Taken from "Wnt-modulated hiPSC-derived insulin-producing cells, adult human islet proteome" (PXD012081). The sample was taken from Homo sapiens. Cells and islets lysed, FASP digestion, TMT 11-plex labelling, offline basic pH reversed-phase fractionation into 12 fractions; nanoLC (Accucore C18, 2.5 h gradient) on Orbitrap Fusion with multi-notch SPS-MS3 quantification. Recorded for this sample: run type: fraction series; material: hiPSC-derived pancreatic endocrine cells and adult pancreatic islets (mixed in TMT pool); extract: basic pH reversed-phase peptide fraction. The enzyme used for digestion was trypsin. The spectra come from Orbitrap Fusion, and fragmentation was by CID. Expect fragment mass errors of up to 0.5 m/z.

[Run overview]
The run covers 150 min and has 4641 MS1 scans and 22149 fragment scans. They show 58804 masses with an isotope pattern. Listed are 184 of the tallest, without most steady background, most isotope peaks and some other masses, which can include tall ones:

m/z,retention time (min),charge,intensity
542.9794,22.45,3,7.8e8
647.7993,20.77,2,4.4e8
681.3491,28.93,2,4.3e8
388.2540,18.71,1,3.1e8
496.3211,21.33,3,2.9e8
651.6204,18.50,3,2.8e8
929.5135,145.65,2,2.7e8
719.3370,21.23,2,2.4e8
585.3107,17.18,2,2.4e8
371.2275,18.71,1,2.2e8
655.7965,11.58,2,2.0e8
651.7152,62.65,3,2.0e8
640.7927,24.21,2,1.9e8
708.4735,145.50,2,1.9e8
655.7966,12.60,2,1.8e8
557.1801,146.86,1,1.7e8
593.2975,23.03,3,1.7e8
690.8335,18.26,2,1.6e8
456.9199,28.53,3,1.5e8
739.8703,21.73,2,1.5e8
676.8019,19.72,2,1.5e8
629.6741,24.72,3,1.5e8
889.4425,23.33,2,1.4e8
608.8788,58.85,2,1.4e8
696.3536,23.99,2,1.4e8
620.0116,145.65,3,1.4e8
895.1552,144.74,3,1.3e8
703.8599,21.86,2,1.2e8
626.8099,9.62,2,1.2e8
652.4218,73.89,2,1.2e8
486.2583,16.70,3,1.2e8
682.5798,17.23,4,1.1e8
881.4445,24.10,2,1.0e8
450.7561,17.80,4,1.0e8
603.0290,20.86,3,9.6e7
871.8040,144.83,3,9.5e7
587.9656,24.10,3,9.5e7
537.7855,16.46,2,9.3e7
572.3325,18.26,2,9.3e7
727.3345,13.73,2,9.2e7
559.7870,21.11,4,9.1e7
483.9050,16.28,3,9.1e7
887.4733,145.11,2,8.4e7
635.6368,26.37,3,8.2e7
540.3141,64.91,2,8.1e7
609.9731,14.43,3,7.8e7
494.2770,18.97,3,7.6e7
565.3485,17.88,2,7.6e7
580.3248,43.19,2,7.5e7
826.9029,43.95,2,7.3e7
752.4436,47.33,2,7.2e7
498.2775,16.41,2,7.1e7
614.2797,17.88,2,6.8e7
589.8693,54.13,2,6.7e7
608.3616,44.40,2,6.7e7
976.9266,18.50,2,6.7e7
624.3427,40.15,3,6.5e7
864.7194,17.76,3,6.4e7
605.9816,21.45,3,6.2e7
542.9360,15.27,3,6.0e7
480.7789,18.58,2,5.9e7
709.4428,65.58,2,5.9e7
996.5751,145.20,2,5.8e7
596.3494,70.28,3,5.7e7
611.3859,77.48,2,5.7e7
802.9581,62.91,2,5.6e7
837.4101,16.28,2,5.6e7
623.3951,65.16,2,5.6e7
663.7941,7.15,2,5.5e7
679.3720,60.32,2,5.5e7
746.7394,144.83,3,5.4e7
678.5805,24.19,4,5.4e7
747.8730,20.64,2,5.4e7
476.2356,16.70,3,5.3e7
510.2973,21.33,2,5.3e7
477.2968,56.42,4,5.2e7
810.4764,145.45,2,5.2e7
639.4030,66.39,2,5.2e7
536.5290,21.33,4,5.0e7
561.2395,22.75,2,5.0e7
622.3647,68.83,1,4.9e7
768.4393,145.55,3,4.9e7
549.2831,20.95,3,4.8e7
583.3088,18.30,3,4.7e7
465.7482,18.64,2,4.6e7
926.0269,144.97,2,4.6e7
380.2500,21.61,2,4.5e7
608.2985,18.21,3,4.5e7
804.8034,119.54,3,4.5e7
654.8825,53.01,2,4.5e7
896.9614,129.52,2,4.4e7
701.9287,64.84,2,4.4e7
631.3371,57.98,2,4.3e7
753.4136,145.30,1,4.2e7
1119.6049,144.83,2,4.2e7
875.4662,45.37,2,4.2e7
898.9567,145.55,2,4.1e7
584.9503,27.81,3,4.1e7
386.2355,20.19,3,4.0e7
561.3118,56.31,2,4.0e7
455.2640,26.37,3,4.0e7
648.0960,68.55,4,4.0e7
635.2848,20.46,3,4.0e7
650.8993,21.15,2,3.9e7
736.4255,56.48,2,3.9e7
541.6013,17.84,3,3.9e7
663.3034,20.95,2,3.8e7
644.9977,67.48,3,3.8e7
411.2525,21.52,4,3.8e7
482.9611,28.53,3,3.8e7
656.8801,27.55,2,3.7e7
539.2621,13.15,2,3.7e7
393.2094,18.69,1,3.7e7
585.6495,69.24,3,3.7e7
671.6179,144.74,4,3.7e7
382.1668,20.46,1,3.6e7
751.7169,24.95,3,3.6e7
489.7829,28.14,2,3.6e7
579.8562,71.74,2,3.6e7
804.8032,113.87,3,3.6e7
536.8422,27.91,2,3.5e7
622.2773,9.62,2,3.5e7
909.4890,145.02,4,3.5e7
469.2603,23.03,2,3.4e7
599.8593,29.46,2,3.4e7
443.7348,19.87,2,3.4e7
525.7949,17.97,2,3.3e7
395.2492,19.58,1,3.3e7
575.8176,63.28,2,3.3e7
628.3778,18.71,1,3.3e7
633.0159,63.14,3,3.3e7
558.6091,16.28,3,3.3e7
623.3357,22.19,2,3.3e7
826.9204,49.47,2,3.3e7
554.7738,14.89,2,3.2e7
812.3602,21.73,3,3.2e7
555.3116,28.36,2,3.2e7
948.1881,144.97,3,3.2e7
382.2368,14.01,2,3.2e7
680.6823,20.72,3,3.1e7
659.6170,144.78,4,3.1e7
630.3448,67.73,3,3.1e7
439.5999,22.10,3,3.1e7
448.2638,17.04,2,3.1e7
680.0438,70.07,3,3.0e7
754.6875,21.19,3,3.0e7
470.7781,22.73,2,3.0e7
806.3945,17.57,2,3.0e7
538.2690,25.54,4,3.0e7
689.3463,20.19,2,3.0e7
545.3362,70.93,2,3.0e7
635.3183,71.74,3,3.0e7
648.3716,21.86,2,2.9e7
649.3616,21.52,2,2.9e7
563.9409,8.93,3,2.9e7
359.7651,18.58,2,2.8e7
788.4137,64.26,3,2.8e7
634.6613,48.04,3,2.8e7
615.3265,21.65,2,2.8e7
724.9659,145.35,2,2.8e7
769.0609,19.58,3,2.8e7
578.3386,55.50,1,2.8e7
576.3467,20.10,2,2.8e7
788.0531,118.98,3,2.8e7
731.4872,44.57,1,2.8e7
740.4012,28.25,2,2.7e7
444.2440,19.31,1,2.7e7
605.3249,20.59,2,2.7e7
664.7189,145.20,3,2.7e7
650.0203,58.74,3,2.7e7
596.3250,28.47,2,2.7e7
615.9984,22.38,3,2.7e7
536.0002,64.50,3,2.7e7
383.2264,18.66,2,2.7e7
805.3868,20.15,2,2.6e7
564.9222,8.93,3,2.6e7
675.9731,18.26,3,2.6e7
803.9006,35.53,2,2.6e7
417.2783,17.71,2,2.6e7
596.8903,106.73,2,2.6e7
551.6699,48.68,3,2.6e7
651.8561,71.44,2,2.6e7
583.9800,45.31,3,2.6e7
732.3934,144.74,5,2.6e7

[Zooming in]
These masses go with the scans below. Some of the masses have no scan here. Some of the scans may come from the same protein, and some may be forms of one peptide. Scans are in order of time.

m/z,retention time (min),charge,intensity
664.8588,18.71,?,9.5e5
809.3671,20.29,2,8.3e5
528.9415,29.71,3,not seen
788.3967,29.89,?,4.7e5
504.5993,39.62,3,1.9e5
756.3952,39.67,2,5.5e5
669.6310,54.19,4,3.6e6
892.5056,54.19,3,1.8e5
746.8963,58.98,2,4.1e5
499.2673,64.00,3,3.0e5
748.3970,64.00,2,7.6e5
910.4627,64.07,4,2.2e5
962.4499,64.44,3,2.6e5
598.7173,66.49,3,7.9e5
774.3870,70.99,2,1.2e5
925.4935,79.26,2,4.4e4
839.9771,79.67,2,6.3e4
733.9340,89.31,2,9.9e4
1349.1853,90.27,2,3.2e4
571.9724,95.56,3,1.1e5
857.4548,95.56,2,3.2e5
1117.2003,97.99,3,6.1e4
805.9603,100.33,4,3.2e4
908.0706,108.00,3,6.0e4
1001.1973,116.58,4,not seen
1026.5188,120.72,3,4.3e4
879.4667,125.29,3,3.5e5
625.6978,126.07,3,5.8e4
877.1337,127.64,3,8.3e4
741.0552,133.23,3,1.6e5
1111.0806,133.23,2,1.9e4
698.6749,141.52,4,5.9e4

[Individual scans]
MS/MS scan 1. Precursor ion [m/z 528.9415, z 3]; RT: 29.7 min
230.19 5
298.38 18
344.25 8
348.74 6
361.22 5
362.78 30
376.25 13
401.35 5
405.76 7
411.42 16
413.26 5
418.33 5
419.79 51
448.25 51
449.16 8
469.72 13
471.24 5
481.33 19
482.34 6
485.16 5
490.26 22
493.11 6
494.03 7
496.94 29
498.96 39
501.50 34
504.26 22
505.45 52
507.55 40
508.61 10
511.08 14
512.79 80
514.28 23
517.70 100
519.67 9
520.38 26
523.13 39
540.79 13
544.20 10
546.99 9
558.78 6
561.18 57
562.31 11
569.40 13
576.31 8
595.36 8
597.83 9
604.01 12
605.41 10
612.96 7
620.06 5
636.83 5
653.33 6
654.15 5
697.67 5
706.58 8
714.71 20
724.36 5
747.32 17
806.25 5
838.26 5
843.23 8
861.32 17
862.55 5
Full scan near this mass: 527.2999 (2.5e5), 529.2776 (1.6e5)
Peak labels:
- 361.22: y3 +VSR
- 448.25: y4 +S
- 561.18: y5 +L
- 747.32: y6 +W
- 861.32: y7 +N
- 344.25: b1 +[+229.1629]-N
- 481.33: b2 +H
- 595.36: b3 +N
- 298.38: b3++
- 724.36: b4 +E
- 362.78: b4++
- 838.26: b5 +N
- 419.79: b5++
- 512.79: b6++ +W
- 569.40: b7++ +L
- 523.13: parent-H2O+++
- 449.16: y4 isotope
- 482.34: b2 isotope
- 562.31: y5 isotope
ID: [+229.1629]-NHNENWLSVSR
Confidence: confident
Lower-ranked matches: none found
From: Rho GTPase-activating protein 35 (ARHGAP35, Q9NRY4)

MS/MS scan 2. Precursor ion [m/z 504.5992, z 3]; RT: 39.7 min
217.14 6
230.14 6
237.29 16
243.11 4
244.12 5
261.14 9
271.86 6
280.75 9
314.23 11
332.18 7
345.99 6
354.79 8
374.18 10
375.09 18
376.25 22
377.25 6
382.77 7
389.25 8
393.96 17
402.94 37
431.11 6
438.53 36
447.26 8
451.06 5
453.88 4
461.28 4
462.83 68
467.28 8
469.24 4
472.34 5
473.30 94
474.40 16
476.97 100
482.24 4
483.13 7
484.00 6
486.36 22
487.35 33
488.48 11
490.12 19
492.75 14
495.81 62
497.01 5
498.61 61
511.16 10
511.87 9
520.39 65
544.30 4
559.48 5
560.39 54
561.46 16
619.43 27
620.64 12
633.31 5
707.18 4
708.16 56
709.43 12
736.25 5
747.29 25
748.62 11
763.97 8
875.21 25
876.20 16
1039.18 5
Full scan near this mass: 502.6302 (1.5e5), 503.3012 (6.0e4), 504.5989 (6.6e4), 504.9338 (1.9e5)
Peak labels:
- 376.25: y1 +K[+229.1629]
- 473.30: y2 +P
- 237.29: y2++
- 560.39: y3 +S
- 280.75: y3++
- 402.94: y5++ +PF
- 708.16: b4
- 476.97: b6++ +PF
- 520.39: b7++ +S
- 511.16: b7-H2O++
- 498.61: parent-H2O+++
- 377.25: y1 isotope
- 474.40: y2 isotope
- 561.46: y3 isotope
ID: [+229.1629]-SEDM[+15.9949]PFSPK[+229.1629]
Confidence: confident
Lower-ranked matches: none found
From: TP53-binding protein 1 (TP53BP1, Q12888)

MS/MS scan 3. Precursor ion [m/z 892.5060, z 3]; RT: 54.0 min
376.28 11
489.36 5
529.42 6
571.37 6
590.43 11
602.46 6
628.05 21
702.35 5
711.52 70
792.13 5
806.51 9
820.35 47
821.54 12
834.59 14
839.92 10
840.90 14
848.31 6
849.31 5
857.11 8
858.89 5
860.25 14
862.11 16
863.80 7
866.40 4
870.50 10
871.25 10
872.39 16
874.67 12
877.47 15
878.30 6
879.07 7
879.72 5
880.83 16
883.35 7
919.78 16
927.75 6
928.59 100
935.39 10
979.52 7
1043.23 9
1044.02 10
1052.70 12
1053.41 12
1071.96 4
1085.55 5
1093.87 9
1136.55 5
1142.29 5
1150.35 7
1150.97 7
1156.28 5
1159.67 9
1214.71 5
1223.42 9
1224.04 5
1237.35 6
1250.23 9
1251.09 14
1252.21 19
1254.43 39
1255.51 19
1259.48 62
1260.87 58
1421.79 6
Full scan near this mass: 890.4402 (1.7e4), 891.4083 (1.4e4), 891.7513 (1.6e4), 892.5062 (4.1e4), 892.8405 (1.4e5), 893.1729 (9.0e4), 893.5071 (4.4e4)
Peak labels:
- 376.28: y1 +K[+229.1629]
- 489.36: y2 +I
- 590.43: y3 +T
- 820.35: y5 +TE
- 935.39: y6 +D
- 1421.79: y8 +K[+229.1629]E
- 711.52: y8++
- 1053.41: y14++
- 1159.67: y16++ +GR
- 571.37: b3 +[+229.1629]-QGR
- 866.40: b6 +PVV
- 979.52: b7 +I
- 1254.43: b9 +C[+57.0215]D
- 628.05: b9++
- 806.51: b10++ +K[+229.1629]
- 871.25: b11++ +E
- 928.59: b12++ +D
- 1093.87: b15++ +TET
- 839.92: y10-H2O++
- 862.11: b11-H2O++
- 1044.02: b14++ or y14-H2O++
- 821.54: y5 isotope
- 1255.51: b9 isotope
ID: [+229.1629]-QGRPVVIC[+57.0215]DK[+229.1629]EDTETIK[+229.1629]
Confidence: confident
Lower-ranked matches: none found
From: Glutamine--fructose-6-phosphate aminotransferase [isomerizing] 1 (GFPT1, Q06210)

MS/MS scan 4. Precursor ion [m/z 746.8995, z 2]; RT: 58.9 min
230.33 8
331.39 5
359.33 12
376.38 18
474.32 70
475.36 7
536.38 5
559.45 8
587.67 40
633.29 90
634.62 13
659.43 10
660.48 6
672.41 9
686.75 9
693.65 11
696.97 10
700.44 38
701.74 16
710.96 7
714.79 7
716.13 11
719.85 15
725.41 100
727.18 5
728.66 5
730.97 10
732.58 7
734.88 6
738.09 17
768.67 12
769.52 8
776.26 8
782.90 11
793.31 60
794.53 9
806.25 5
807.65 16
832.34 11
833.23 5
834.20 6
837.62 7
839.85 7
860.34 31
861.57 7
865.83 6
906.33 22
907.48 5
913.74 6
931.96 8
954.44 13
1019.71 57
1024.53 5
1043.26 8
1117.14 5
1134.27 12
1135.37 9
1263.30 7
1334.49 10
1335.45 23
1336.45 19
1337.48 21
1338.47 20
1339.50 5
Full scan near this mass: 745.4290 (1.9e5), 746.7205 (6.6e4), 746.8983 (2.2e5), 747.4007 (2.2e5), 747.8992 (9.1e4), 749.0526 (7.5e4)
Peak labels:
- 376.38: y1 +K[+229.1629]
- 536.38: y2 +C[+57.0215]
- 633.29: y3 +P
- 793.31: y4 +C[+57.0215]
- 906.33: y5 +I
- 1019.71: y6 +L
- 359.33: b1 +[+229.1629]-E
- 474.32: b2 +D
- 587.67: b3 +L
- 700.44: b4 +I
- 860.34: b5 +C[+57.0215]
- 776.26: y4-NH3
- 331.39: a1
- 559.45: a3
- 672.41: a4
- 738.09: parent-H2O++
- 475.36: b2 isotope
- 907.48: y5 isotope
ID: [+229.1629]-EDLIC[+57.0215]PC[+57.0215]K[+229.1629]
Confidence: confident
Lower-ranked matches: none found
From: Rho-associated protein kinase 1 (ROCK1, Q13464)

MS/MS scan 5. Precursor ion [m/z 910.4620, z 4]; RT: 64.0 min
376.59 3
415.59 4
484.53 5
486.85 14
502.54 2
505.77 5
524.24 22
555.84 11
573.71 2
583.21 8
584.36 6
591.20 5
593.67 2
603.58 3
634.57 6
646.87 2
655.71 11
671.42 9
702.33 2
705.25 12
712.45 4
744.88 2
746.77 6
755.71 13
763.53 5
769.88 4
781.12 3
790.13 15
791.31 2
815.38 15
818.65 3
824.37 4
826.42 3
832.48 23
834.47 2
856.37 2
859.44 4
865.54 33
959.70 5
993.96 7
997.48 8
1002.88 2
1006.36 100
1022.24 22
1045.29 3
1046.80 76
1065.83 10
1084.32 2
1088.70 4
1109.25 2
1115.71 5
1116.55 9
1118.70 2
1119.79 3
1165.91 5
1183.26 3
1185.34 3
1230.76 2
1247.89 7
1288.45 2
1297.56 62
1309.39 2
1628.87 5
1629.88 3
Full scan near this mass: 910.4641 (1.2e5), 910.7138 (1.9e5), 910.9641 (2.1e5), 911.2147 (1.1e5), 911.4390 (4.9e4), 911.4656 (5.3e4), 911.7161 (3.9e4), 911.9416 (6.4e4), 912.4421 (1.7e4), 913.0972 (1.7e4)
Peak labels:
- 376.59: y1 +K[+229.1629]
- 634.57: y3 +EE
- 763.53: y4 +E
- 834.47: y5 +A
- 1046.80: y7 +PD
- 524.24: y7++
- 1628.87: y12
- 815.38: y12++
- 1022.24: y14++ +GK[+229.1629]
- 1065.83: y15++ +S
- 1116.55: y16++ +T
- 1165.91: y17++ +V
- 415.59: b3 +[+229.1629]-GGA
- 712.45: b6 +APE
- 655.71: b12++
- 755.71: b14++ +VT
- 1006.36: b17++ +SGK[+229.1629]
- 1183.26: b20++ +PEQ
- 1247.89: b21++ +E
- 1297.56: b22++ +V
- 790.13: b15-H2O++
- 818.65: b16-H2O++
- 1629.88: y12 isotope
ID: [+229.1629]-GGAAPEGPNEAEVTSGK[+229.1629]PEQEVPDAEEEK[+229.1629]
Confidence: confident
Lower-ranked matches: none found
From: Nuclear autoantigenic sperm protein (NASP, P49321)

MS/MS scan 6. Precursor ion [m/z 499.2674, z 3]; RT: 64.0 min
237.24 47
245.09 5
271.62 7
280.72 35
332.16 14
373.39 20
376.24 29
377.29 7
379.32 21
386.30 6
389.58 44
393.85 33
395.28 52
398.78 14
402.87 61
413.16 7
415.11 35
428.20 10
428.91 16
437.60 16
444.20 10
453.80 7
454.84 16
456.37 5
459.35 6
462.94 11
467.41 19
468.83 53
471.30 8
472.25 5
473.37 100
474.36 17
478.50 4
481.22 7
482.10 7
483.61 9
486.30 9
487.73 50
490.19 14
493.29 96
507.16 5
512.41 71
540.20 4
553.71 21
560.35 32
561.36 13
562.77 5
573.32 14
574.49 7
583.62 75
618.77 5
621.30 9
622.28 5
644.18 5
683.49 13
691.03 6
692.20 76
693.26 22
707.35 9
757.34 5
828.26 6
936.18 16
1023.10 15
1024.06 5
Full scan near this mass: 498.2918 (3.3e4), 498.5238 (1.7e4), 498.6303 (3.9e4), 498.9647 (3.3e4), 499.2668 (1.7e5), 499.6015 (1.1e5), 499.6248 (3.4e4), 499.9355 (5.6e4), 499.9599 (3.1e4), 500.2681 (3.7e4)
Compared with scan 2, the neutral mass is about 16.00 Da lighter. Recurring here: scan 2's y1, y2, y2++, y3, y3++ and y5++. Shifted by that mass, divided by the ion's charge: scan 2's b4 to 692.20, b7++ to 512.41.
Peak labels:
- 376.24: y1 +K[+229.1629]
- 473.37: y2 +P
- 237.24: y2++
- 560.35: y3 +S
- 280.72: y3++
- 707.35: y4 +F
- 402.87: y5++ +P
- 692.20: b4
- 395.28: b5++ +P
- 512.41: b7++ +FS
- 456.37: y2-NH3
- 428.20: b2-H2O
- 386.30: b5-H2O++
- 493.29: parent-H2O+++
- 377.29: y1 isotope
- 474.36: y2 isotope
- 693.26: b4 isotope
ID: [+229.1629]-SEDMPFSPK[+229.1629]
Confidence: confident
Lower-ranked matches: none found
From: TP53-binding protein 1 (TP53BP1, Q12888)

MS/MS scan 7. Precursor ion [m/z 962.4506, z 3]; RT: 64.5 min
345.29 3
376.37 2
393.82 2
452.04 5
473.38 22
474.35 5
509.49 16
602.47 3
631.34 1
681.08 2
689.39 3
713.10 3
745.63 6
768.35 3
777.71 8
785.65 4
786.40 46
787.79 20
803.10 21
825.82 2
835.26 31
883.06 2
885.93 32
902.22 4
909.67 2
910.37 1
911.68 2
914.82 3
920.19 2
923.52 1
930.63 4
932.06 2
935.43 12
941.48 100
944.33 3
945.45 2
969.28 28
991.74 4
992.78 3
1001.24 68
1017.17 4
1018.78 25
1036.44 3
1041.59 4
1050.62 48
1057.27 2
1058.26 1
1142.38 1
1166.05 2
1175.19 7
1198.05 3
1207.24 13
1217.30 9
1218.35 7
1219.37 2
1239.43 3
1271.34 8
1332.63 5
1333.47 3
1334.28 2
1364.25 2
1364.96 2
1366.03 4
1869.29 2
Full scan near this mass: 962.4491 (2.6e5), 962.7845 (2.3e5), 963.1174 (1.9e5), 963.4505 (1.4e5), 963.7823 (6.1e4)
Peak labels:
- 376.37: y1 +K[+229.1629]
- 473.38: y2 +P
- 602.47: y3 +E
- 689.39: y4 +S
- 786.40: y5 +P
- 393.82: y5++
- 885.93: y6 +V
- 1217.30: y9 +C[+57.0215]GD
- 1332.63: y10 +D
- 935.43: y14++
- 1271.34: y20++
- 631.34: b4
- 452.04: b6++ +RD
- 509.49: b7++ +D
- 713.10: b10++ +M[+15.9949]IF
- 777.71: b11++ +E
- 835.26: b12++ +D
- 914.82: b13++ +C[+57.0215]
- 1001.24: b15++ +GD
- 1050.62: b16++ +V
- 1207.24: b19++ +PSE
- 1198.05: b19-H2O++
- 474.35: y2 isotope
- 1218.35: y9 isotope
- 1333.47: y10 isotope
ID: [+229.1629]-DSAQRDDM[+15.9949]IFEDC[+57.0215]GDVPSEPK[+229.1629]
Confidence: confident
Lower-ranked matches: none found
From: Sodium/potassium-transporting ATPase subunit beta-1 (ATP1B1, P05026)

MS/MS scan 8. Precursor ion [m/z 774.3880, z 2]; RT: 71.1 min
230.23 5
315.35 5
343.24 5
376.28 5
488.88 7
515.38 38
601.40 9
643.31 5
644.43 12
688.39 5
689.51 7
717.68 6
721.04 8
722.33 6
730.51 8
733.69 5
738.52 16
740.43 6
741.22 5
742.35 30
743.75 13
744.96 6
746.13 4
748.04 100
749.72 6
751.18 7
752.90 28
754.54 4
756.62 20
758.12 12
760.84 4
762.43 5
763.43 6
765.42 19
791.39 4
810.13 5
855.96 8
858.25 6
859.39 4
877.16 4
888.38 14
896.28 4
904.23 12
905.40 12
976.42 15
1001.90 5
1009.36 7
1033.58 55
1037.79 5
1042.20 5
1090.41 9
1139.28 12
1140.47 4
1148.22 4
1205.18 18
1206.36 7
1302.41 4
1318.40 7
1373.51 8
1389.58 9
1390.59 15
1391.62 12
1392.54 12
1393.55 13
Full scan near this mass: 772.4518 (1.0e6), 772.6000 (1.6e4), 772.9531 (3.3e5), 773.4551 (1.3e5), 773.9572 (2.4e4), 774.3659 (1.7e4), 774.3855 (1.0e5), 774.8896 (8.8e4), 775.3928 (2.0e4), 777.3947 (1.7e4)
Peak labels:
- 643.31: y5
- 904.23: y7 +FN
- 1033.58: y8 +E
- 1205.18: y10 +GD
- 343.24: b1 +[+229.1629]-I
- 515.38: b3 +GD
- 644.43: b4 +E
- 791.39: b5 +F
- 976.42: b7 +NA
- 1139.28: b8 +Y
- 1302.41: b9 +Y
- 1373.51: b10 +A
- 888.38: b6-NH3
- 315.35: a1
- 763.43: a5
- 765.42: parent-H2O++
- 1140.47: b8 isotope
- 1206.36: y10 isotope
ID: [+229.1629]-IGDEFNAYYAR
Confidence: confident
Lower-ranked matches: none found
From: Bcl-2-like protein 11 (BCL2L11, O43521)

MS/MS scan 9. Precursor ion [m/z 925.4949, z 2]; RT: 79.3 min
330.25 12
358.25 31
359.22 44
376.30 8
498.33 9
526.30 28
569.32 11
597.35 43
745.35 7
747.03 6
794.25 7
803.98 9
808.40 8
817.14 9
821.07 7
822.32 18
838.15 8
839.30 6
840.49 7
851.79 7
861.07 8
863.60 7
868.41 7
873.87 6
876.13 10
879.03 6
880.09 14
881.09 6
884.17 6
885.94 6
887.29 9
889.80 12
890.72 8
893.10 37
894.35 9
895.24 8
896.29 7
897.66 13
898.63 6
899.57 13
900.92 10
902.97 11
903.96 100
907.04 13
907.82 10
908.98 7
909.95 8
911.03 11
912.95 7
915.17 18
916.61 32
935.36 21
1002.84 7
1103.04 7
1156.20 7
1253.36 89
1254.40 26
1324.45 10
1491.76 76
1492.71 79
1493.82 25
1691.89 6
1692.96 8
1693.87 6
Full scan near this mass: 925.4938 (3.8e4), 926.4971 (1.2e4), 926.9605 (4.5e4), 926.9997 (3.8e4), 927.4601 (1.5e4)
Peak labels:
- 359.22: y3 +PSR
- 915.17: y8
- 1253.36: y12
- 1324.45: y13 +A
- 1492.71: y15 +PA
- 358.25: b2 +[+229.1629]-GA
- 526.30: b4 +PA
- 597.35: b5 +A
- 822.32: b8 +PGA
- 935.36: b9 +L
- 1491.76: b14
- 330.25: a2
- 498.33: a4
- 569.32: a5
- 916.61: parent-H2O++
- 1254.40: y12 isotope
- 1493.82: y15 isotope
ID: [+229.1629]-GAPAAPGALPALC[+57.0215]DPSR
Confidence: confident
Lower-ranked matches: none found
From: Lysosomal dipeptide transporter MFSD1 (MFSD1, Q9H3U5)

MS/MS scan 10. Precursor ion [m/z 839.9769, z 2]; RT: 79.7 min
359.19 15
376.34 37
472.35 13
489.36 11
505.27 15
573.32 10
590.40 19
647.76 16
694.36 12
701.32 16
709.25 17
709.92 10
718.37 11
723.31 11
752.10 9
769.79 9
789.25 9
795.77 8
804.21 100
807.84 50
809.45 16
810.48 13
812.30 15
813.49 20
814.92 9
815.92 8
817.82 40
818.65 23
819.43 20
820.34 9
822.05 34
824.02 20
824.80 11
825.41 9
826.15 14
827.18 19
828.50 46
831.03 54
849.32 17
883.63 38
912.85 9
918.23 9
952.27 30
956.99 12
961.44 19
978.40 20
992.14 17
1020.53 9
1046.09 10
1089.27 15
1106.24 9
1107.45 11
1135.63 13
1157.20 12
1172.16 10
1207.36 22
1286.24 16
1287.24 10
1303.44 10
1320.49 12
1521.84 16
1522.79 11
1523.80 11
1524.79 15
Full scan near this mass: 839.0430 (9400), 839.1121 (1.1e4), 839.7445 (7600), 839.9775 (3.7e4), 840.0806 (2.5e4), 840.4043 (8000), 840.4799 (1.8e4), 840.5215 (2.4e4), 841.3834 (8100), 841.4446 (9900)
Peak labels:
- 376.34: y1 +K[+229.1629]
- 489.36: y2 +L
- 590.40: y3 +T
- 718.37: y4 +Q
- 849.32: y5 +M
- 978.40: y6 +E
- 1207.36: y8 +TQ
- 1320.49: y9 +I
- 359.19: b1 +[+229.1629]-E
- 472.35: b2 +I
- 573.32: b3 +T
- 701.32: b4 +Q
- 961.44: b6 +EM
- 1089.27: b7 +Q
- 1303.44: b9 +TL
- 812.30: b5-H2O
- 831.03: parent-H2O++
ID: [+229.1629]-EITQEMQTLK[+229.1629]
Confidence: confident
Lower-ranked matches: none found
From: Spatacsin (SPG11, Q96JI7)

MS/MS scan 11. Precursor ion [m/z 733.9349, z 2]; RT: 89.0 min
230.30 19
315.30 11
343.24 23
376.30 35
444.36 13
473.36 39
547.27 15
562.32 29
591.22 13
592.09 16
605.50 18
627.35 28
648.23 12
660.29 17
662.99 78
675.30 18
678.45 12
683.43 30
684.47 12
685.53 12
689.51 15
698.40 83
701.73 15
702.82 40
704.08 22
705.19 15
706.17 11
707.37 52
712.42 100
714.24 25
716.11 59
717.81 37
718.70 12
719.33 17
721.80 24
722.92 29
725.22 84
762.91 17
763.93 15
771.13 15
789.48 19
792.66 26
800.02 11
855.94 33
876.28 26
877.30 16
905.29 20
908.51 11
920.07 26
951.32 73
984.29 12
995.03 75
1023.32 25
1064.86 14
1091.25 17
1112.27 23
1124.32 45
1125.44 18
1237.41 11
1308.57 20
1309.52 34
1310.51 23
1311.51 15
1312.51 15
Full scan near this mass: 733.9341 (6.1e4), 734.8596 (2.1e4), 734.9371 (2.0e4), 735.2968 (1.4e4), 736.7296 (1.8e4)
Peak labels:
- 376.30: y1 +K[+229.1629]
- 562.32: y3 +GE
- 675.30: y4 +L
- 789.48: y5 +N
- 876.28: y6 +S
- 1023.32: y7 +F
- 1124.32: y8 +T
- 343.24: b1 +[+229.1629]-I
- 444.36: b2 +T
- 591.22: b3 +F
- 678.45: b4 +S
- 905.29: b6 +NL
- 660.29: b4-H2O
- 315.30: a1
- 725.22: parent-H2O++
- 877.30: y6 isotope
- 1125.44: y8 isotope
ID: [+229.1629]-ITFSNLGEK[+229.1629]
Confidence: confident
Lower-ranked matches: none found
From: UDP-glucose:glycoprotein glucosyltransferase 2 (UGGT2, Q9NYU1)

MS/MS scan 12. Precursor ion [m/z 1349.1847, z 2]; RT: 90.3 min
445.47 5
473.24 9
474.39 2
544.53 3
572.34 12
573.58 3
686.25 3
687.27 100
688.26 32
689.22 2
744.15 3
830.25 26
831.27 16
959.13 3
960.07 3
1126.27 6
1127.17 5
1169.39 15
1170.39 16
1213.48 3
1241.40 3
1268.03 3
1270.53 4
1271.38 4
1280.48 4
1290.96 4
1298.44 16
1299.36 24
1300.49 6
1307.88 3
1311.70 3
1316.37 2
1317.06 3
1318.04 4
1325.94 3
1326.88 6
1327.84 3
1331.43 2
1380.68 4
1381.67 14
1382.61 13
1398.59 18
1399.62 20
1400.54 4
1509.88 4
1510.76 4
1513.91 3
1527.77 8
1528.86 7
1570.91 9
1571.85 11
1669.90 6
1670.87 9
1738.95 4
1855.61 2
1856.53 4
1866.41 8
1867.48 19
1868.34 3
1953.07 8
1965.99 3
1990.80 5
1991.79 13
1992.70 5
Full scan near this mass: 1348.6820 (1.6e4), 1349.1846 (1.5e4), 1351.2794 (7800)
Peak labels:
- 830.25: y7
- 1169.39: y10 +PIE
- 1398.59: y12 +QT
- 1570.91: y14 +GD
- 1669.90: y15 +V
- 1953.07: y18 +PSV
- 473.24: b3 +[+229.1629]-DGA
- 572.34: b4 +V
- 687.27: b5 +N[+0.9840]
- 744.15: b6 +G
- 1298.44: b12
- 1527.77: b14 +QT
- 1380.68: y12-H2O
- 1381.67: y12-NH3
- 1991.79: y19-H2O
- 1280.48: b12-H2O
- 474.39: b3 isotope
- 688.26: b5 isotope
- 831.27: y7 isotope
- 1382.61: y12-NH3 isotope
- 1528.86: b14 isotope
- 1992.70: y19-H2O isotope
ID: [+229.1629]-DGAVN[+0.9840]GPSVVGDQTPIEPQTSIER selected as M+1
Confidence: fairly confident
Lower-ranked matches: none found
From: Nuclear autoantigenic sperm protein (NASP, P49321)

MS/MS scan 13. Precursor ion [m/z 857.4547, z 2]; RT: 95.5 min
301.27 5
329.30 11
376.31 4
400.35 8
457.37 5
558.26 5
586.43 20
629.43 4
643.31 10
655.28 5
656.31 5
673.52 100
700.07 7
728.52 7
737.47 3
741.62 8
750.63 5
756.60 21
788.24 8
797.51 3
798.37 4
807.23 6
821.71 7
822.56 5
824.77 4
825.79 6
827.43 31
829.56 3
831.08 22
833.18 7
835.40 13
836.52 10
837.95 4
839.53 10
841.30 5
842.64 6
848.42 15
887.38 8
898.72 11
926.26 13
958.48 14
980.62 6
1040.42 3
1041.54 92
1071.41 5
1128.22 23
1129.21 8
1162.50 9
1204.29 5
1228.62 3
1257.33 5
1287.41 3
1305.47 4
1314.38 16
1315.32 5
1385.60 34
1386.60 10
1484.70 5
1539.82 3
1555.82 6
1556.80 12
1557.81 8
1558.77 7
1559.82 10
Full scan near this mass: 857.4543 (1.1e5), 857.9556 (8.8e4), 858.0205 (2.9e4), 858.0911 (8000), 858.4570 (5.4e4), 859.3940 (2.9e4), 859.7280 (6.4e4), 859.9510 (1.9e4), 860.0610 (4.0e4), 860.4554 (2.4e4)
Peak labels:
- 673.52: y5
- 788.24: y6 +D
- 887.38: y7 +V
- 958.48: y8 +A
- 1071.41: y9 +L
- 629.43: y11++ +EG
- 1314.38: y12 +G
- 1385.60: y13 +A
- 329.30: b1 +[+229.1629]-V
- 400.35: b2 +A
- 457.37: b3 +G
- 586.43: b4 +E
- 643.31: b5 +G
- 756.60: b6 +L
- 827.43: b7 +A
- 926.26: b8 +V
- 1041.54: b9 +D
- 1305.47: b11 +YT
- 1539.82: b13 +FS
- 655.28: y5-H2O
- 656.31: y5-NH3
- 301.27: a1
- 558.26: a4
- 728.52: a6
- 848.42: parent-H2O++
- 1315.32: y12 isotope
- 1386.60: y13 isotope
ID: [+229.1629]-VAGEGLAVDYTFSR
Confidence: confident
Lower-ranked matches: none found
From: AP-3 complex subunit beta-2 (AP3B2, Q13367)

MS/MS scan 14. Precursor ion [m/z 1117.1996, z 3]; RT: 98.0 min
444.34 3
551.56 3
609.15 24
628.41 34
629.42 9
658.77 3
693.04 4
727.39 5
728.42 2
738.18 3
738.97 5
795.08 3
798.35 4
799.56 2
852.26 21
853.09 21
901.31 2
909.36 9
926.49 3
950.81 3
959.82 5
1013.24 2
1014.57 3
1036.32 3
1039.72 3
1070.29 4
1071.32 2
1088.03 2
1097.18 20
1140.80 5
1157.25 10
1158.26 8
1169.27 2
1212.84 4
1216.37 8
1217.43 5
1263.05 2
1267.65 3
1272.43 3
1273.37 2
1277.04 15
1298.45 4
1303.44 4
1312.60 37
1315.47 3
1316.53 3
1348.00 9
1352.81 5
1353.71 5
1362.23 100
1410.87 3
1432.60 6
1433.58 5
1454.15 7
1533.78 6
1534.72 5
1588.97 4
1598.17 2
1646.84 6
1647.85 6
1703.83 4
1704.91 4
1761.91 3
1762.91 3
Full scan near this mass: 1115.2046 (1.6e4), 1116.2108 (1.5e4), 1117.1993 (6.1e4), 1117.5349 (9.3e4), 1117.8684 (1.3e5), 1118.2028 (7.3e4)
Peak labels:
- 444.34: y4
- 628.41: y6 +PS
- 727.39: y7 +V
- 798.35: y8 +A
- 926.49: y9 +Q
- 1157.25: y12 +SGS
- 1432.60: y14 +C[+57.0215]D
- 1533.78: y15 +T
- 1646.84: y16 +L
- 1761.91: y17 +D
- 609.15: b9++
- 795.08: b12++ +VC[+57.0215]I
- 1703.83: b13 +D
- 852.26: b13++
- 1039.72: b16++ +LTC[+57.0215]
- 1097.18: b17++ +D
- 1169.27: b19++ +SG
- 1277.04: b21++ +SQ
- 909.36: b14++ or y9-NH3
- 629.42: y6 isotope
- 728.42: y7 isotope
- 1158.26: y12 isotope
- 1433.58: y14 isotope
- 1534.72: y15 isotope
- 1647.85: y16 isotope
- 1704.91: b13 isotope
- 1762.91: y17 isotope
ID: [+229.1629]-GREETVAEDVC[+57.0215]IDLTC[+57.0215]DSGSQAVPSPATR
Confidence: confident
Lower-ranked matches: none found
From: TP53-binding protein 1 (TP53BP1, Q12888)

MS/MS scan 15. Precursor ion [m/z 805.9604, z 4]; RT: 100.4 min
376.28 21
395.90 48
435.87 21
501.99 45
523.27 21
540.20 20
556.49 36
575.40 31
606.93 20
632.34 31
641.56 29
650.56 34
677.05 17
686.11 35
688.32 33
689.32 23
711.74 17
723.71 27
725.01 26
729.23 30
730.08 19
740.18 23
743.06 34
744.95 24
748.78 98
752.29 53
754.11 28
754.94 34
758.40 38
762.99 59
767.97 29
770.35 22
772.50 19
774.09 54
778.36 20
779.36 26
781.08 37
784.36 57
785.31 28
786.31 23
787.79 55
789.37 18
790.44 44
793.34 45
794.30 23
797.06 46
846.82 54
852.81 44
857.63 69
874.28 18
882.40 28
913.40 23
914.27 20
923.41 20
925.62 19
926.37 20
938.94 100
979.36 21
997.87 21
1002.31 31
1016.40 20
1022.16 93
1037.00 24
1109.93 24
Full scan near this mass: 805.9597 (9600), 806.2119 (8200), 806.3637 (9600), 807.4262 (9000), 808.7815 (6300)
Peak labels:
- 376.28: y1 +K[+229.1629]
- 790.44: y3 +K[+229.1629]G
- 395.90: y3++
- 501.99: y5++ +PD
- 882.40: y11++
- 926.37: y12++ +S
- 435.87: b4++
- 556.49: b6++ +LQ
- 606.93: b7++ +T
- 650.56: b8++ +S
- 686.11: b9++ +A
- 793.34: b11++ +SQ
- 857.63: b12++ +Q
- 923.41: b13++ +M
- 1037.00: b15++ +LN
- 772.50: y3-H2O
- 641.56: y13+++ or b8-H2O++
ID: [+229.1629]-GK[+229.1629]PELQTSASQQMLNFPDK[+229.1629]GK[+229.1629]
Confidence: confident
Lower-ranked matches: none found
From: a variant or close relative of SWI/SNF complex subunit SMARCC2 (SMARCC2, Q8TAQ2)

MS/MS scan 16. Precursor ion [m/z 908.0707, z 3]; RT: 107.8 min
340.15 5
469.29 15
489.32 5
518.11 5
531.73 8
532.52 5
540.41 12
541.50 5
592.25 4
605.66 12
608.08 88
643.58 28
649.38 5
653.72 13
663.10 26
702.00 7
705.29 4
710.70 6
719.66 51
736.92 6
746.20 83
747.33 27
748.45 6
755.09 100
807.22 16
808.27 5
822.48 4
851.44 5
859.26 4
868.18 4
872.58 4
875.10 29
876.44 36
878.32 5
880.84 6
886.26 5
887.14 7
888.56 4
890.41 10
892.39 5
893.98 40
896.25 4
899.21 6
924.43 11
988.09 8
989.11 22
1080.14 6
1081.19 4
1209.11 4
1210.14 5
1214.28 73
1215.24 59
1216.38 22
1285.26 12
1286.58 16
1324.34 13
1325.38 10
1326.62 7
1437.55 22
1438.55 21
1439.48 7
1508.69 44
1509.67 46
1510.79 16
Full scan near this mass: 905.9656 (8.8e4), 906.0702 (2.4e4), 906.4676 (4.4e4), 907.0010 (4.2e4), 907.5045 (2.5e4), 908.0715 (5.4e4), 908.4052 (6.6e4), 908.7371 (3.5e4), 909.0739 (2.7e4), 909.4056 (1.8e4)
Peak labels:
- 746.20: y6
- 875.10: y7 +E
- 988.09: y8 +I
- 1214.28: y10 +PE
- 608.08: y10++
- 1285.26: y11 +A
- 643.58: y11++
- 592.25: b3 +[+229.1629]-C[+57.0215]SD
- 807.22: b5 +SQ
- 893.98: b6 +S
- 1080.14: b7 +W
- 1324.34: b9 +ED
- 1437.55: b10 +I
- 719.66: b10++
- 1508.69: b11 +A
- 755.09: b11++
- 924.43: b14++ +PEI
- 989.11: b15++ +E
- 747.33: y6 isotope
- 808.27: b5 isotope
- 1081.19: b7 isotope
- 1215.24: y10 isotope
- 1325.38: b9 isotope
- 1438.55: b10 isotope
- 1509.67: b11 isotope
ID: [+229.1629]-C[+57.0215]SDSQSWEDIAPEIEPC[+57.0215]AENR
Confidence: confident
Lower-ranked matches: none found
From: TP53-binding protein 1 (TP53BP1, Q12888)

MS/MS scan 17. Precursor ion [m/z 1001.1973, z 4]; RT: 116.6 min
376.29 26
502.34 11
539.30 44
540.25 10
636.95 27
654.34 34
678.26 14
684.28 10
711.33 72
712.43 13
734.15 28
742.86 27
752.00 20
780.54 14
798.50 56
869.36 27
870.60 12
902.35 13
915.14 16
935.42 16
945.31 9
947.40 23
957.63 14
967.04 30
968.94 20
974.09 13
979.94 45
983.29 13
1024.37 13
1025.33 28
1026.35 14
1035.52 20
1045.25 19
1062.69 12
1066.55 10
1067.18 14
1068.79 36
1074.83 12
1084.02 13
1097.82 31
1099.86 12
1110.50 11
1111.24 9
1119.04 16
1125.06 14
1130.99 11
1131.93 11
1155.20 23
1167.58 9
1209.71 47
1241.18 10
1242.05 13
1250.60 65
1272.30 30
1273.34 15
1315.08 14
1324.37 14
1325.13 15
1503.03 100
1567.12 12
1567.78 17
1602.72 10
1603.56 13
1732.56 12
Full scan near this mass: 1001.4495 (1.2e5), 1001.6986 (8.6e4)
Peak labels:
- 376.29: y1 +K[+229.1629]
- 539.30: y2 +Y
- 654.34: y3 +D
- 711.33: y4 +G
- 798.50: y5 +S
- 869.36: y6 +A
- 935.42: y14++
- 1035.52: y16++ +AE
- 1099.86: y17++ +E
- 1250.60: y20++ +GDE
- 1315.08: y21++ +E
- 1167.58: y26+++
- 502.34: b4
- 915.14: b7 +SYY
- 636.95: b8++ +K[+229.1629]
- 752.00: b10++ +TE
- 780.54: b11++ +G
- 902.35: b13++ +DE
- 967.04: b14++ +E
- 1067.18: b16++ +AE
- 1324.37: b20++
- 1503.03: b23++ +ENL
- 1567.12: b24++ +E
- 1602.72: b25++ +A
- 1732.56: b28++ +SGD
- 734.15: b6-H2O
- 540.25: y2 isotope
- 712.43: y4 isotope
ID: [+42.0106]-SGWESYYK[+229.1629]TEGDEEAEEEQEENLEASGDYK[+229.1629]
Confidence: confident
Lower-ranked matches: none found
From: X-ray repair cross-complementing protein 6 (XRCC6, P12956)

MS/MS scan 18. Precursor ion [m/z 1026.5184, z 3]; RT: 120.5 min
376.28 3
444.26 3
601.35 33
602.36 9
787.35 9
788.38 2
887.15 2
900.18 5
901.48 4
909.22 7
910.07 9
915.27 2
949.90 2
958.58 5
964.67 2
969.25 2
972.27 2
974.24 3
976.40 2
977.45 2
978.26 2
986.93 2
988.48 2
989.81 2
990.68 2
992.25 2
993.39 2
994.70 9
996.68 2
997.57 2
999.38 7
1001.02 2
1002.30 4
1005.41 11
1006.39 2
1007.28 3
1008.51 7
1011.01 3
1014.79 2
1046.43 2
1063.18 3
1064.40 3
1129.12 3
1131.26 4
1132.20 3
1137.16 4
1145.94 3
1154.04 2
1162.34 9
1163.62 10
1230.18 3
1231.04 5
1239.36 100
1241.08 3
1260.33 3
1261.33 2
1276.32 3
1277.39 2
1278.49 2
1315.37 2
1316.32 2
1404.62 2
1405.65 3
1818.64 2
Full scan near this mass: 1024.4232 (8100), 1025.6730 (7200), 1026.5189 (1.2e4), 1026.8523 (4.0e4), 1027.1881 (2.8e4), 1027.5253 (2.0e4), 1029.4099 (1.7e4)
Peak labels:
- 376.28: y1 +K[+229.1629]
- 601.35: y3 +PQ
- 787.35: y4 +W
- 915.27: y5 +Q
- 1131.26: y7 +TD
- 1260.33: y8 +E
- 901.48: y13++
- 958.58: y14++ +N
- 444.26: b2 +[+229.1629]-TL
- 1063.18: b7
- 1162.34: b8 +V
- 1276.32: b9 +N
- 1404.62: b10 +Q
- 909.22: b14++
- 1145.94: b18++
- 1239.36: b19++ +W
- 964.67: b15-H2O++
- 602.36: y3 isotope
- 788.38: y4 isotope
- 1132.20: y7 isotope
- 1261.33: y8 isotope
- 1277.39: b9 isotope
ID: [+229.1629]-TLPC[+57.0215]QAYVNQGENLETDQWPQK[+229.1629]
Confidence: confident
Lower-ranked matches: none found
From: Prostate tumor-overexpressed gene 1 protein (PTOV1, Q86YD1)

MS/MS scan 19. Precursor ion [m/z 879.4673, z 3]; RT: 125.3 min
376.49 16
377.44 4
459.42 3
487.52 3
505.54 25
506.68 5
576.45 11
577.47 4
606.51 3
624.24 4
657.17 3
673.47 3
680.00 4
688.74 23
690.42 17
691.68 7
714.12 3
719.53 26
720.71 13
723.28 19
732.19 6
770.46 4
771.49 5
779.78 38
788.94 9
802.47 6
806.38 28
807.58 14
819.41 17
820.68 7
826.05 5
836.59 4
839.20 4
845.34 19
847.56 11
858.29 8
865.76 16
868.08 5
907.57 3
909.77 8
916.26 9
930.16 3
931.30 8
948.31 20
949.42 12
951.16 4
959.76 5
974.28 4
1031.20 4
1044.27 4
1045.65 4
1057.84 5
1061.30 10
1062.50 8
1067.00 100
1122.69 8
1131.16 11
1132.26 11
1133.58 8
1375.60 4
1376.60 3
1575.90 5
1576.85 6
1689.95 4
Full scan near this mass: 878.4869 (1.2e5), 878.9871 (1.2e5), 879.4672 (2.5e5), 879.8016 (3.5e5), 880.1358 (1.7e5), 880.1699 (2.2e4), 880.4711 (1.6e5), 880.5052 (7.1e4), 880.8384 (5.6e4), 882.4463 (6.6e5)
Peak labels:
- 376.49: y1 +K[+229.1629]
- 505.54: y2 +E
- 576.45: y3 +A
- 690.42: y4 +N
- 819.41: y5 +E
- 948.31: y6 +E
- 1061.30: y7 +L
- 916.26: y14++
- 959.76: y15++ +S
- 459.42: b2 +[+229.1629]-TQ
- 606.51: b3 +F
- 719.53: b4 +L
- 806.38: b5 +S
- 1375.60: b10
- 688.74: b10++
- 1575.90: b12 +SL
- 845.34: b13++ +L
- 909.77: b14++ +E
- 974.28: b15++ +E
- 1031.20: b16++ +N
- 1067.00: b17++ +A
- 1131.16: b18++ +E
- 802.47: y5-NH3
- 779.78: b12-H2O++
- 723.28: b11-H2O++ or b11-NH3++
- 377.44: y1 isotope
- 506.68: y2 isotope
- 577.47: y3 isotope
- 720.71: b4 isotope
- 949.42: y6 isotope
- 1376.60: b10 isotope
ID: [+229.1629]-TQFLSPTQNESLLEENAEK[+229.1629]
Confidence: confident
Lower-ranked matches: none found
From: AP-3 complex subunit beta-2 (AP3B2, Q13367)

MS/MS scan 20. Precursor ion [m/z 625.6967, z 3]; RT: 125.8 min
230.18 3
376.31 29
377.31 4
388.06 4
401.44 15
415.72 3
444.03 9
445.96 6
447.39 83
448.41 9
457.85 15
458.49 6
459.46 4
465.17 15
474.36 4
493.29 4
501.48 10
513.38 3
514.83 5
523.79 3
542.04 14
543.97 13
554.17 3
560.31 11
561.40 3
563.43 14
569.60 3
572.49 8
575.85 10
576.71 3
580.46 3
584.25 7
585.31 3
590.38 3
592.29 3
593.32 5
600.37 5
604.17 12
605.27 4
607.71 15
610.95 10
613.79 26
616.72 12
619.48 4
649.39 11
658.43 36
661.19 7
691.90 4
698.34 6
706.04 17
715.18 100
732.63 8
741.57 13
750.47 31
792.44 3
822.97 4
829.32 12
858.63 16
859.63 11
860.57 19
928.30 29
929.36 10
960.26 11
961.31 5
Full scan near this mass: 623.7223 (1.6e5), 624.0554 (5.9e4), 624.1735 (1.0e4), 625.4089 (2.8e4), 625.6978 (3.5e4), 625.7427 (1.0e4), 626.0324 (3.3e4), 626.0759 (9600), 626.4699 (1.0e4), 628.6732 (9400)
Peak labels:
- 376.31: y1 +K[+229.1629]
- 447.39: y2 +A
- 560.31: y3 +L
- 445.96: y7++
- 474.36: y8++ +G
- 523.79: y9++ +V
- 698.34: b4
- 829.32: b5 +M
- 928.30: b6 +V
- 493.29: b7++ +G
- 543.97: b8++ +T
- 572.49: b9++ +G
- 658.43: b11++ +N[+0.9840]G
- 715.18: b12++ +L
- 750.47: b13++ +A
- 600.37: y4-NH3
- 563.43: b9-H2O++
- 649.39: b11-H2O++
- 706.04: b12-H2O++
- 741.57: b13-H2O++
- 377.31: y1 isotope
- 448.41: y2 isotope
- 561.40: y3 isotope
- 929.36: b6 isotope
ID: [+229.1629]-LNQIMVGTGN[+0.9840]GLAK[+229.1629]
Confidence: fairly confident
Lower-ranked matches: none found
From: WD repeat-containing protein 70 (WDR70, Q9NW82)

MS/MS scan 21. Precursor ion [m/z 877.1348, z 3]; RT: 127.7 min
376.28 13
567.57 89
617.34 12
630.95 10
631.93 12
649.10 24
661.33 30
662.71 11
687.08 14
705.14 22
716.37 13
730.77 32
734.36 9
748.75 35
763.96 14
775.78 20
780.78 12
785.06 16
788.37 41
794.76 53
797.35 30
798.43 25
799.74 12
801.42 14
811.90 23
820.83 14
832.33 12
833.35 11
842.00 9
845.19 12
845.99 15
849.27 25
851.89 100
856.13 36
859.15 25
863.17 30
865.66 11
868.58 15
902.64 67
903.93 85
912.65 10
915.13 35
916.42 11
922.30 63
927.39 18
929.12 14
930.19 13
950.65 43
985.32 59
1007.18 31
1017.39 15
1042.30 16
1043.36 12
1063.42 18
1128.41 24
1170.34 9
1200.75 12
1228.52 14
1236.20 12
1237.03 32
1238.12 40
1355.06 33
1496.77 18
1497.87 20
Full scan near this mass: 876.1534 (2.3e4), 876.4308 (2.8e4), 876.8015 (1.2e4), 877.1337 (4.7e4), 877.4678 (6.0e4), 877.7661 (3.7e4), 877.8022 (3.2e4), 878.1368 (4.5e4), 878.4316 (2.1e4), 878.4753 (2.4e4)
Peak labels:
- 617.34: y5
- 801.42: y7 +AI
- 1496.77: y12
- 748.75: y12++
- 985.32: y14++ +K[+229.1629]D
- 661.33: b4
- 567.57: b6++ +K[+229.1629]D
- 649.10: b7++ +Y
- 794.76: b9++ +YQ
- 915.13: b11++ +LQ
- 950.65: b12++ +A
- 1007.18: b13++ +I
- 1128.41: b15++ +LE
- 1228.52: b17++ +AE
- 842.00: b10-H2O++
- 730.77: b8++ or y6
- 1497.87: y12 isotope
ID: [+229.1629]-SQTDK[+229.1629]DYYQLQAILEAER
Confidence: confident
Lower-ranked matches: none found
From: Rho-associated protein kinase 1 (ROCK1, Q13464)

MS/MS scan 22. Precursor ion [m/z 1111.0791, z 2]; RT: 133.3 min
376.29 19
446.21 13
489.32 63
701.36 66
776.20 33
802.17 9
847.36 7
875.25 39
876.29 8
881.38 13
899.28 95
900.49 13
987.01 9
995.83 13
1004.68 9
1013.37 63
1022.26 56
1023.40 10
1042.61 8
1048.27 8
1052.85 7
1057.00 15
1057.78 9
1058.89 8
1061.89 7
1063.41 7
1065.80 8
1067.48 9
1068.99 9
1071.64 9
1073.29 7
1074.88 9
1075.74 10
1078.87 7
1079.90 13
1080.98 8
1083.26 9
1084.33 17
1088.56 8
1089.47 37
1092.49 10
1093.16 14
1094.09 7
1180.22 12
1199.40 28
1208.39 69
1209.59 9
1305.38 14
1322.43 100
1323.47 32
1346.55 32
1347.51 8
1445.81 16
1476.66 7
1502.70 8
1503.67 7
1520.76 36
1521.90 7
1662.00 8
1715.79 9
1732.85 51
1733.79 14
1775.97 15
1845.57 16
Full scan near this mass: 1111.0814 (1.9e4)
Peak labels:
- 376.29: y1 +K[+229.1629]
- 489.32: y2 +I
- 701.36: y4 +PD
- 802.17: y5 +T
- 899.28: y6 +P
- 1013.37: y7 +N
- 1199.40: y8 +W
- 1346.55: y9 +F
- 1445.81: y10 +V
- 1775.97: y13 +NSE
- 446.21: b2 +[+229.1629]-TD
- 776.20: b5 +NSE
- 875.25: b6 +V
- 1022.26: b7 +F
- 1208.39: b8 +W
- 1322.43: b9 +N
- 1520.76: b11 +PT
- 1732.85: b13 +PD
- 1845.57: b14 +I
- 881.38: y6-H2O
- 1305.38: b9-NH3
- 1502.70: b11-H2O
- 847.36: a6
- 876.29: b6 isotope
- 1023.40: b7 isotope
- 1209.59: b8 isotope
- 1323.47: b9 isotope
- 1347.51: y9 isotope
- 1521.90: b11 isotope
- 1733.79: b13 isotope
ID: [+229.1629]-TDNSEVFWNPTPDIK[+229.1629]
Confidence: confident
Lower-ranked matches: none found
From: Oxysterol-binding protein-related protein 8 (OSBPL8, Q9BZF1)

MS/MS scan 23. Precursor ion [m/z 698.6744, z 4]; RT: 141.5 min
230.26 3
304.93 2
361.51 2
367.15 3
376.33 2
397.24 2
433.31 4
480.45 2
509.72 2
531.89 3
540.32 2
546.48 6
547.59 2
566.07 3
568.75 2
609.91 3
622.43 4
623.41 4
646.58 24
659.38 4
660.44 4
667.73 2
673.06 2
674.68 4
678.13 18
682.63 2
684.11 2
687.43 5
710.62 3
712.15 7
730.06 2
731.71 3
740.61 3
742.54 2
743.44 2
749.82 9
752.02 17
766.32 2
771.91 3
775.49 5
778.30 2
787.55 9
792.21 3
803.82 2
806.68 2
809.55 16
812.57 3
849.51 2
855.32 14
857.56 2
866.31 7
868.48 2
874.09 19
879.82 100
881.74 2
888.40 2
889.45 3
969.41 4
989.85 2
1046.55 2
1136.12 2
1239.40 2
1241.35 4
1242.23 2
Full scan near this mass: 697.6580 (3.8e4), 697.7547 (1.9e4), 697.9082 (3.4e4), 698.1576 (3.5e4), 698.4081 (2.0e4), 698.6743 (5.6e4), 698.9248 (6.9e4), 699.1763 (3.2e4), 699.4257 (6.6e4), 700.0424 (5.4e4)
Peak labels:
- 433.31: y2 +GK[+229.1629]
- 546.48: y3 +L
- 659.38: y4 +L
- 566.07: y6++ +NK[+229.1629]
- 622.43: y7++ +L
- 866.31: y11++
- 367.15: b1 +[+229.1629]-H
- 710.62: b10++
- 749.82: b15+++
- 787.55: b16+++ +L
- 678.13: y8-H2O++
- 879.82: b13-H2O++ or b13-NH3++
- 547.59: y3 isotope
ID: [+229.1629]-HLQLAIRNDEELNK[+229.1629]LLGK[+229.1629]
Confidence: confident
Lower-ranked matches: none found
From: Histone H2A type 1-D (H2AC7, P20671) (or a close relative)

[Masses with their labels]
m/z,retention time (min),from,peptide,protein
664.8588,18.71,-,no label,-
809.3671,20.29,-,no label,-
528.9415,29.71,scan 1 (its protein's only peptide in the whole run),[+229.1629]-NHNENWLSVSR,ARHGAP35 (rests on one peptide)
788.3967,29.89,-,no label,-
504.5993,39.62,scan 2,[+229.1629]-SEDM[+15.9949]PFSPK[+229.1629],TP53BP1
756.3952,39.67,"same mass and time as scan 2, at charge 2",[+229.1629]-SEDM[+15.9949]PFSPK[+229.1629],TP53BP1
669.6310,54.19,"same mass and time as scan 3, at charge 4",[+229.1629]-QGRPVVIC[+57.0215]DK[+229.1629]EDTETIK[+229.1629],GFPT1
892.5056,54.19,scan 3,[+229.1629]-QGRPVVIC[+57.0215]DK[+229.1629]EDTETIK[+229.1629],GFPT1
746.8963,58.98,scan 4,[+229.1629]-EDLIC[+57.0215]PC[+57.0215]K[+229.1629],ROCK1
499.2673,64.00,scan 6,[+229.1629]-SEDMPFSPK[+229.1629],TP53BP1
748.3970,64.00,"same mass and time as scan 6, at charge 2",[+229.1629]-SEDMPFSPK[+229.1629],TP53BP1
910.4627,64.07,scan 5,[+229.1629]-GGAAPEGPNEAEVTSGK[+229.1629]PEQEVPDAEEEK[+229.1629],NASP
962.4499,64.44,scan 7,[+229.1629]-DSAQRDDM[+15.9949]IFEDC[+57.0215]GDVPSEPK[+229.1629],ATP1B1
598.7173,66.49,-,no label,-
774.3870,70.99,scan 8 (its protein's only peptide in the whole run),[+229.1629]-IGDEFNAYYAR,BCL2L11 (rests on one peptide)
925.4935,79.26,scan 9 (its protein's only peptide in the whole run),[+229.1629]-GAPAAPGALPALC[+57.0215]DPSR,MFSD1 (rests on one peptide)
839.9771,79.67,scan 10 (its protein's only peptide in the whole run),[+229.1629]-EITQEMQTLK[+229.1629],SPG11 (rests on one peptide)
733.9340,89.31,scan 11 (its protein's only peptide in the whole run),[+229.1629]-ITFSNLGEK[+229.1629],UGGT2 (rests on one peptide)
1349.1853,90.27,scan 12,[+229.1629]-DGAVN[+0.9840]GPSVVGDQTPIEPQTSIER selected as M+1,NASP
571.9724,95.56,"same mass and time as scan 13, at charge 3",[+229.1629]-VAGEGLAVDYTFSR,AP3B2
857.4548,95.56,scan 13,[+229.1629]-VAGEGLAVDYTFSR,AP3B2
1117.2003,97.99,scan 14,[+229.1629]-GREETVAEDVC[+57.0215]IDLTC[+57.0215]DSGSQAVPSPATR,TP53BP1
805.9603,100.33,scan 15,[+229.1629]-GK[+229.1629]PELQTSASQQMLNFPDK[+229.1629]GK[+229.1629],a variant or close relative of SMARCC2
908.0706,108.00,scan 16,[+229.1629]-C[+57.0215]SDSQSWEDIAPEIEPC[+57.0215]AENR,TP53BP1
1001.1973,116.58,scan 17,[+42.0106]-SGWESYYK[+229.1629]TEGDEEAEEEQEENLEASGDYK[+229.1629],XRCC6
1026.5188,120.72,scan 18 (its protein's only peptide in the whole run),[+229.1629]-TLPC[+57.0215]QAYVNQGENLETDQWPQK[+229.1629],PTOV1 (rests on one peptide)
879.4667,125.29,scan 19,[+229.1629]-TQFLSPTQNESLLEENAEK[+229.1629],AP3B2
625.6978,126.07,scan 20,[+229.1629]-LNQIMVGTGN[+0.9840]GLAK[+229.1629],WDR70
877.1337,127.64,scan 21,[+229.1629]-SQTDK[+229.1629]DYYQLQAILEAER,ROCK1
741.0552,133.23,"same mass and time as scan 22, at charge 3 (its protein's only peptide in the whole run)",[+229.1629]-TDNSEVFWNPTPDIK[+229.1629],OSBPL8 (rests on one peptide)
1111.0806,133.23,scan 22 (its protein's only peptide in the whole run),[+229.1629]-TDNSEVFWNPTPDIK[+229.1629],OSBPL8 (rests on one peptide)
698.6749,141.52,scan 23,[+229.1629]-HLQLAIRNDEELNK[+229.1629]LLGK[+229.1629],H2AC7 (or a close relative)

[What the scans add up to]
- Scans 2, 6, 14 and 16: 3 peptides of TP53-binding protein 1 (TP53BP1, Q12888). These scans cover residues 259-267, 606-634 and 781-801 of its 1972 residues.
- Scans 4 and 21: 2 peptides of Rho-associated protein kinase 1 (ROCK1, Q13464). These scans cover residues 597-614 and 1277-1284 of its 1354 residues.
- Scans 5 and 12: 2 peptides of Nuclear autoantigenic sperm protein (NASP, P49321). These scans cover residues 215-243 and 377-400 of its 788 residues.
- Scans 13 and 19: 2 peptides of AP-3 complex subunit beta-2 (AP3B2, Q13367). These scans cover residues 249-267 and 866-879 of its 1082 residues.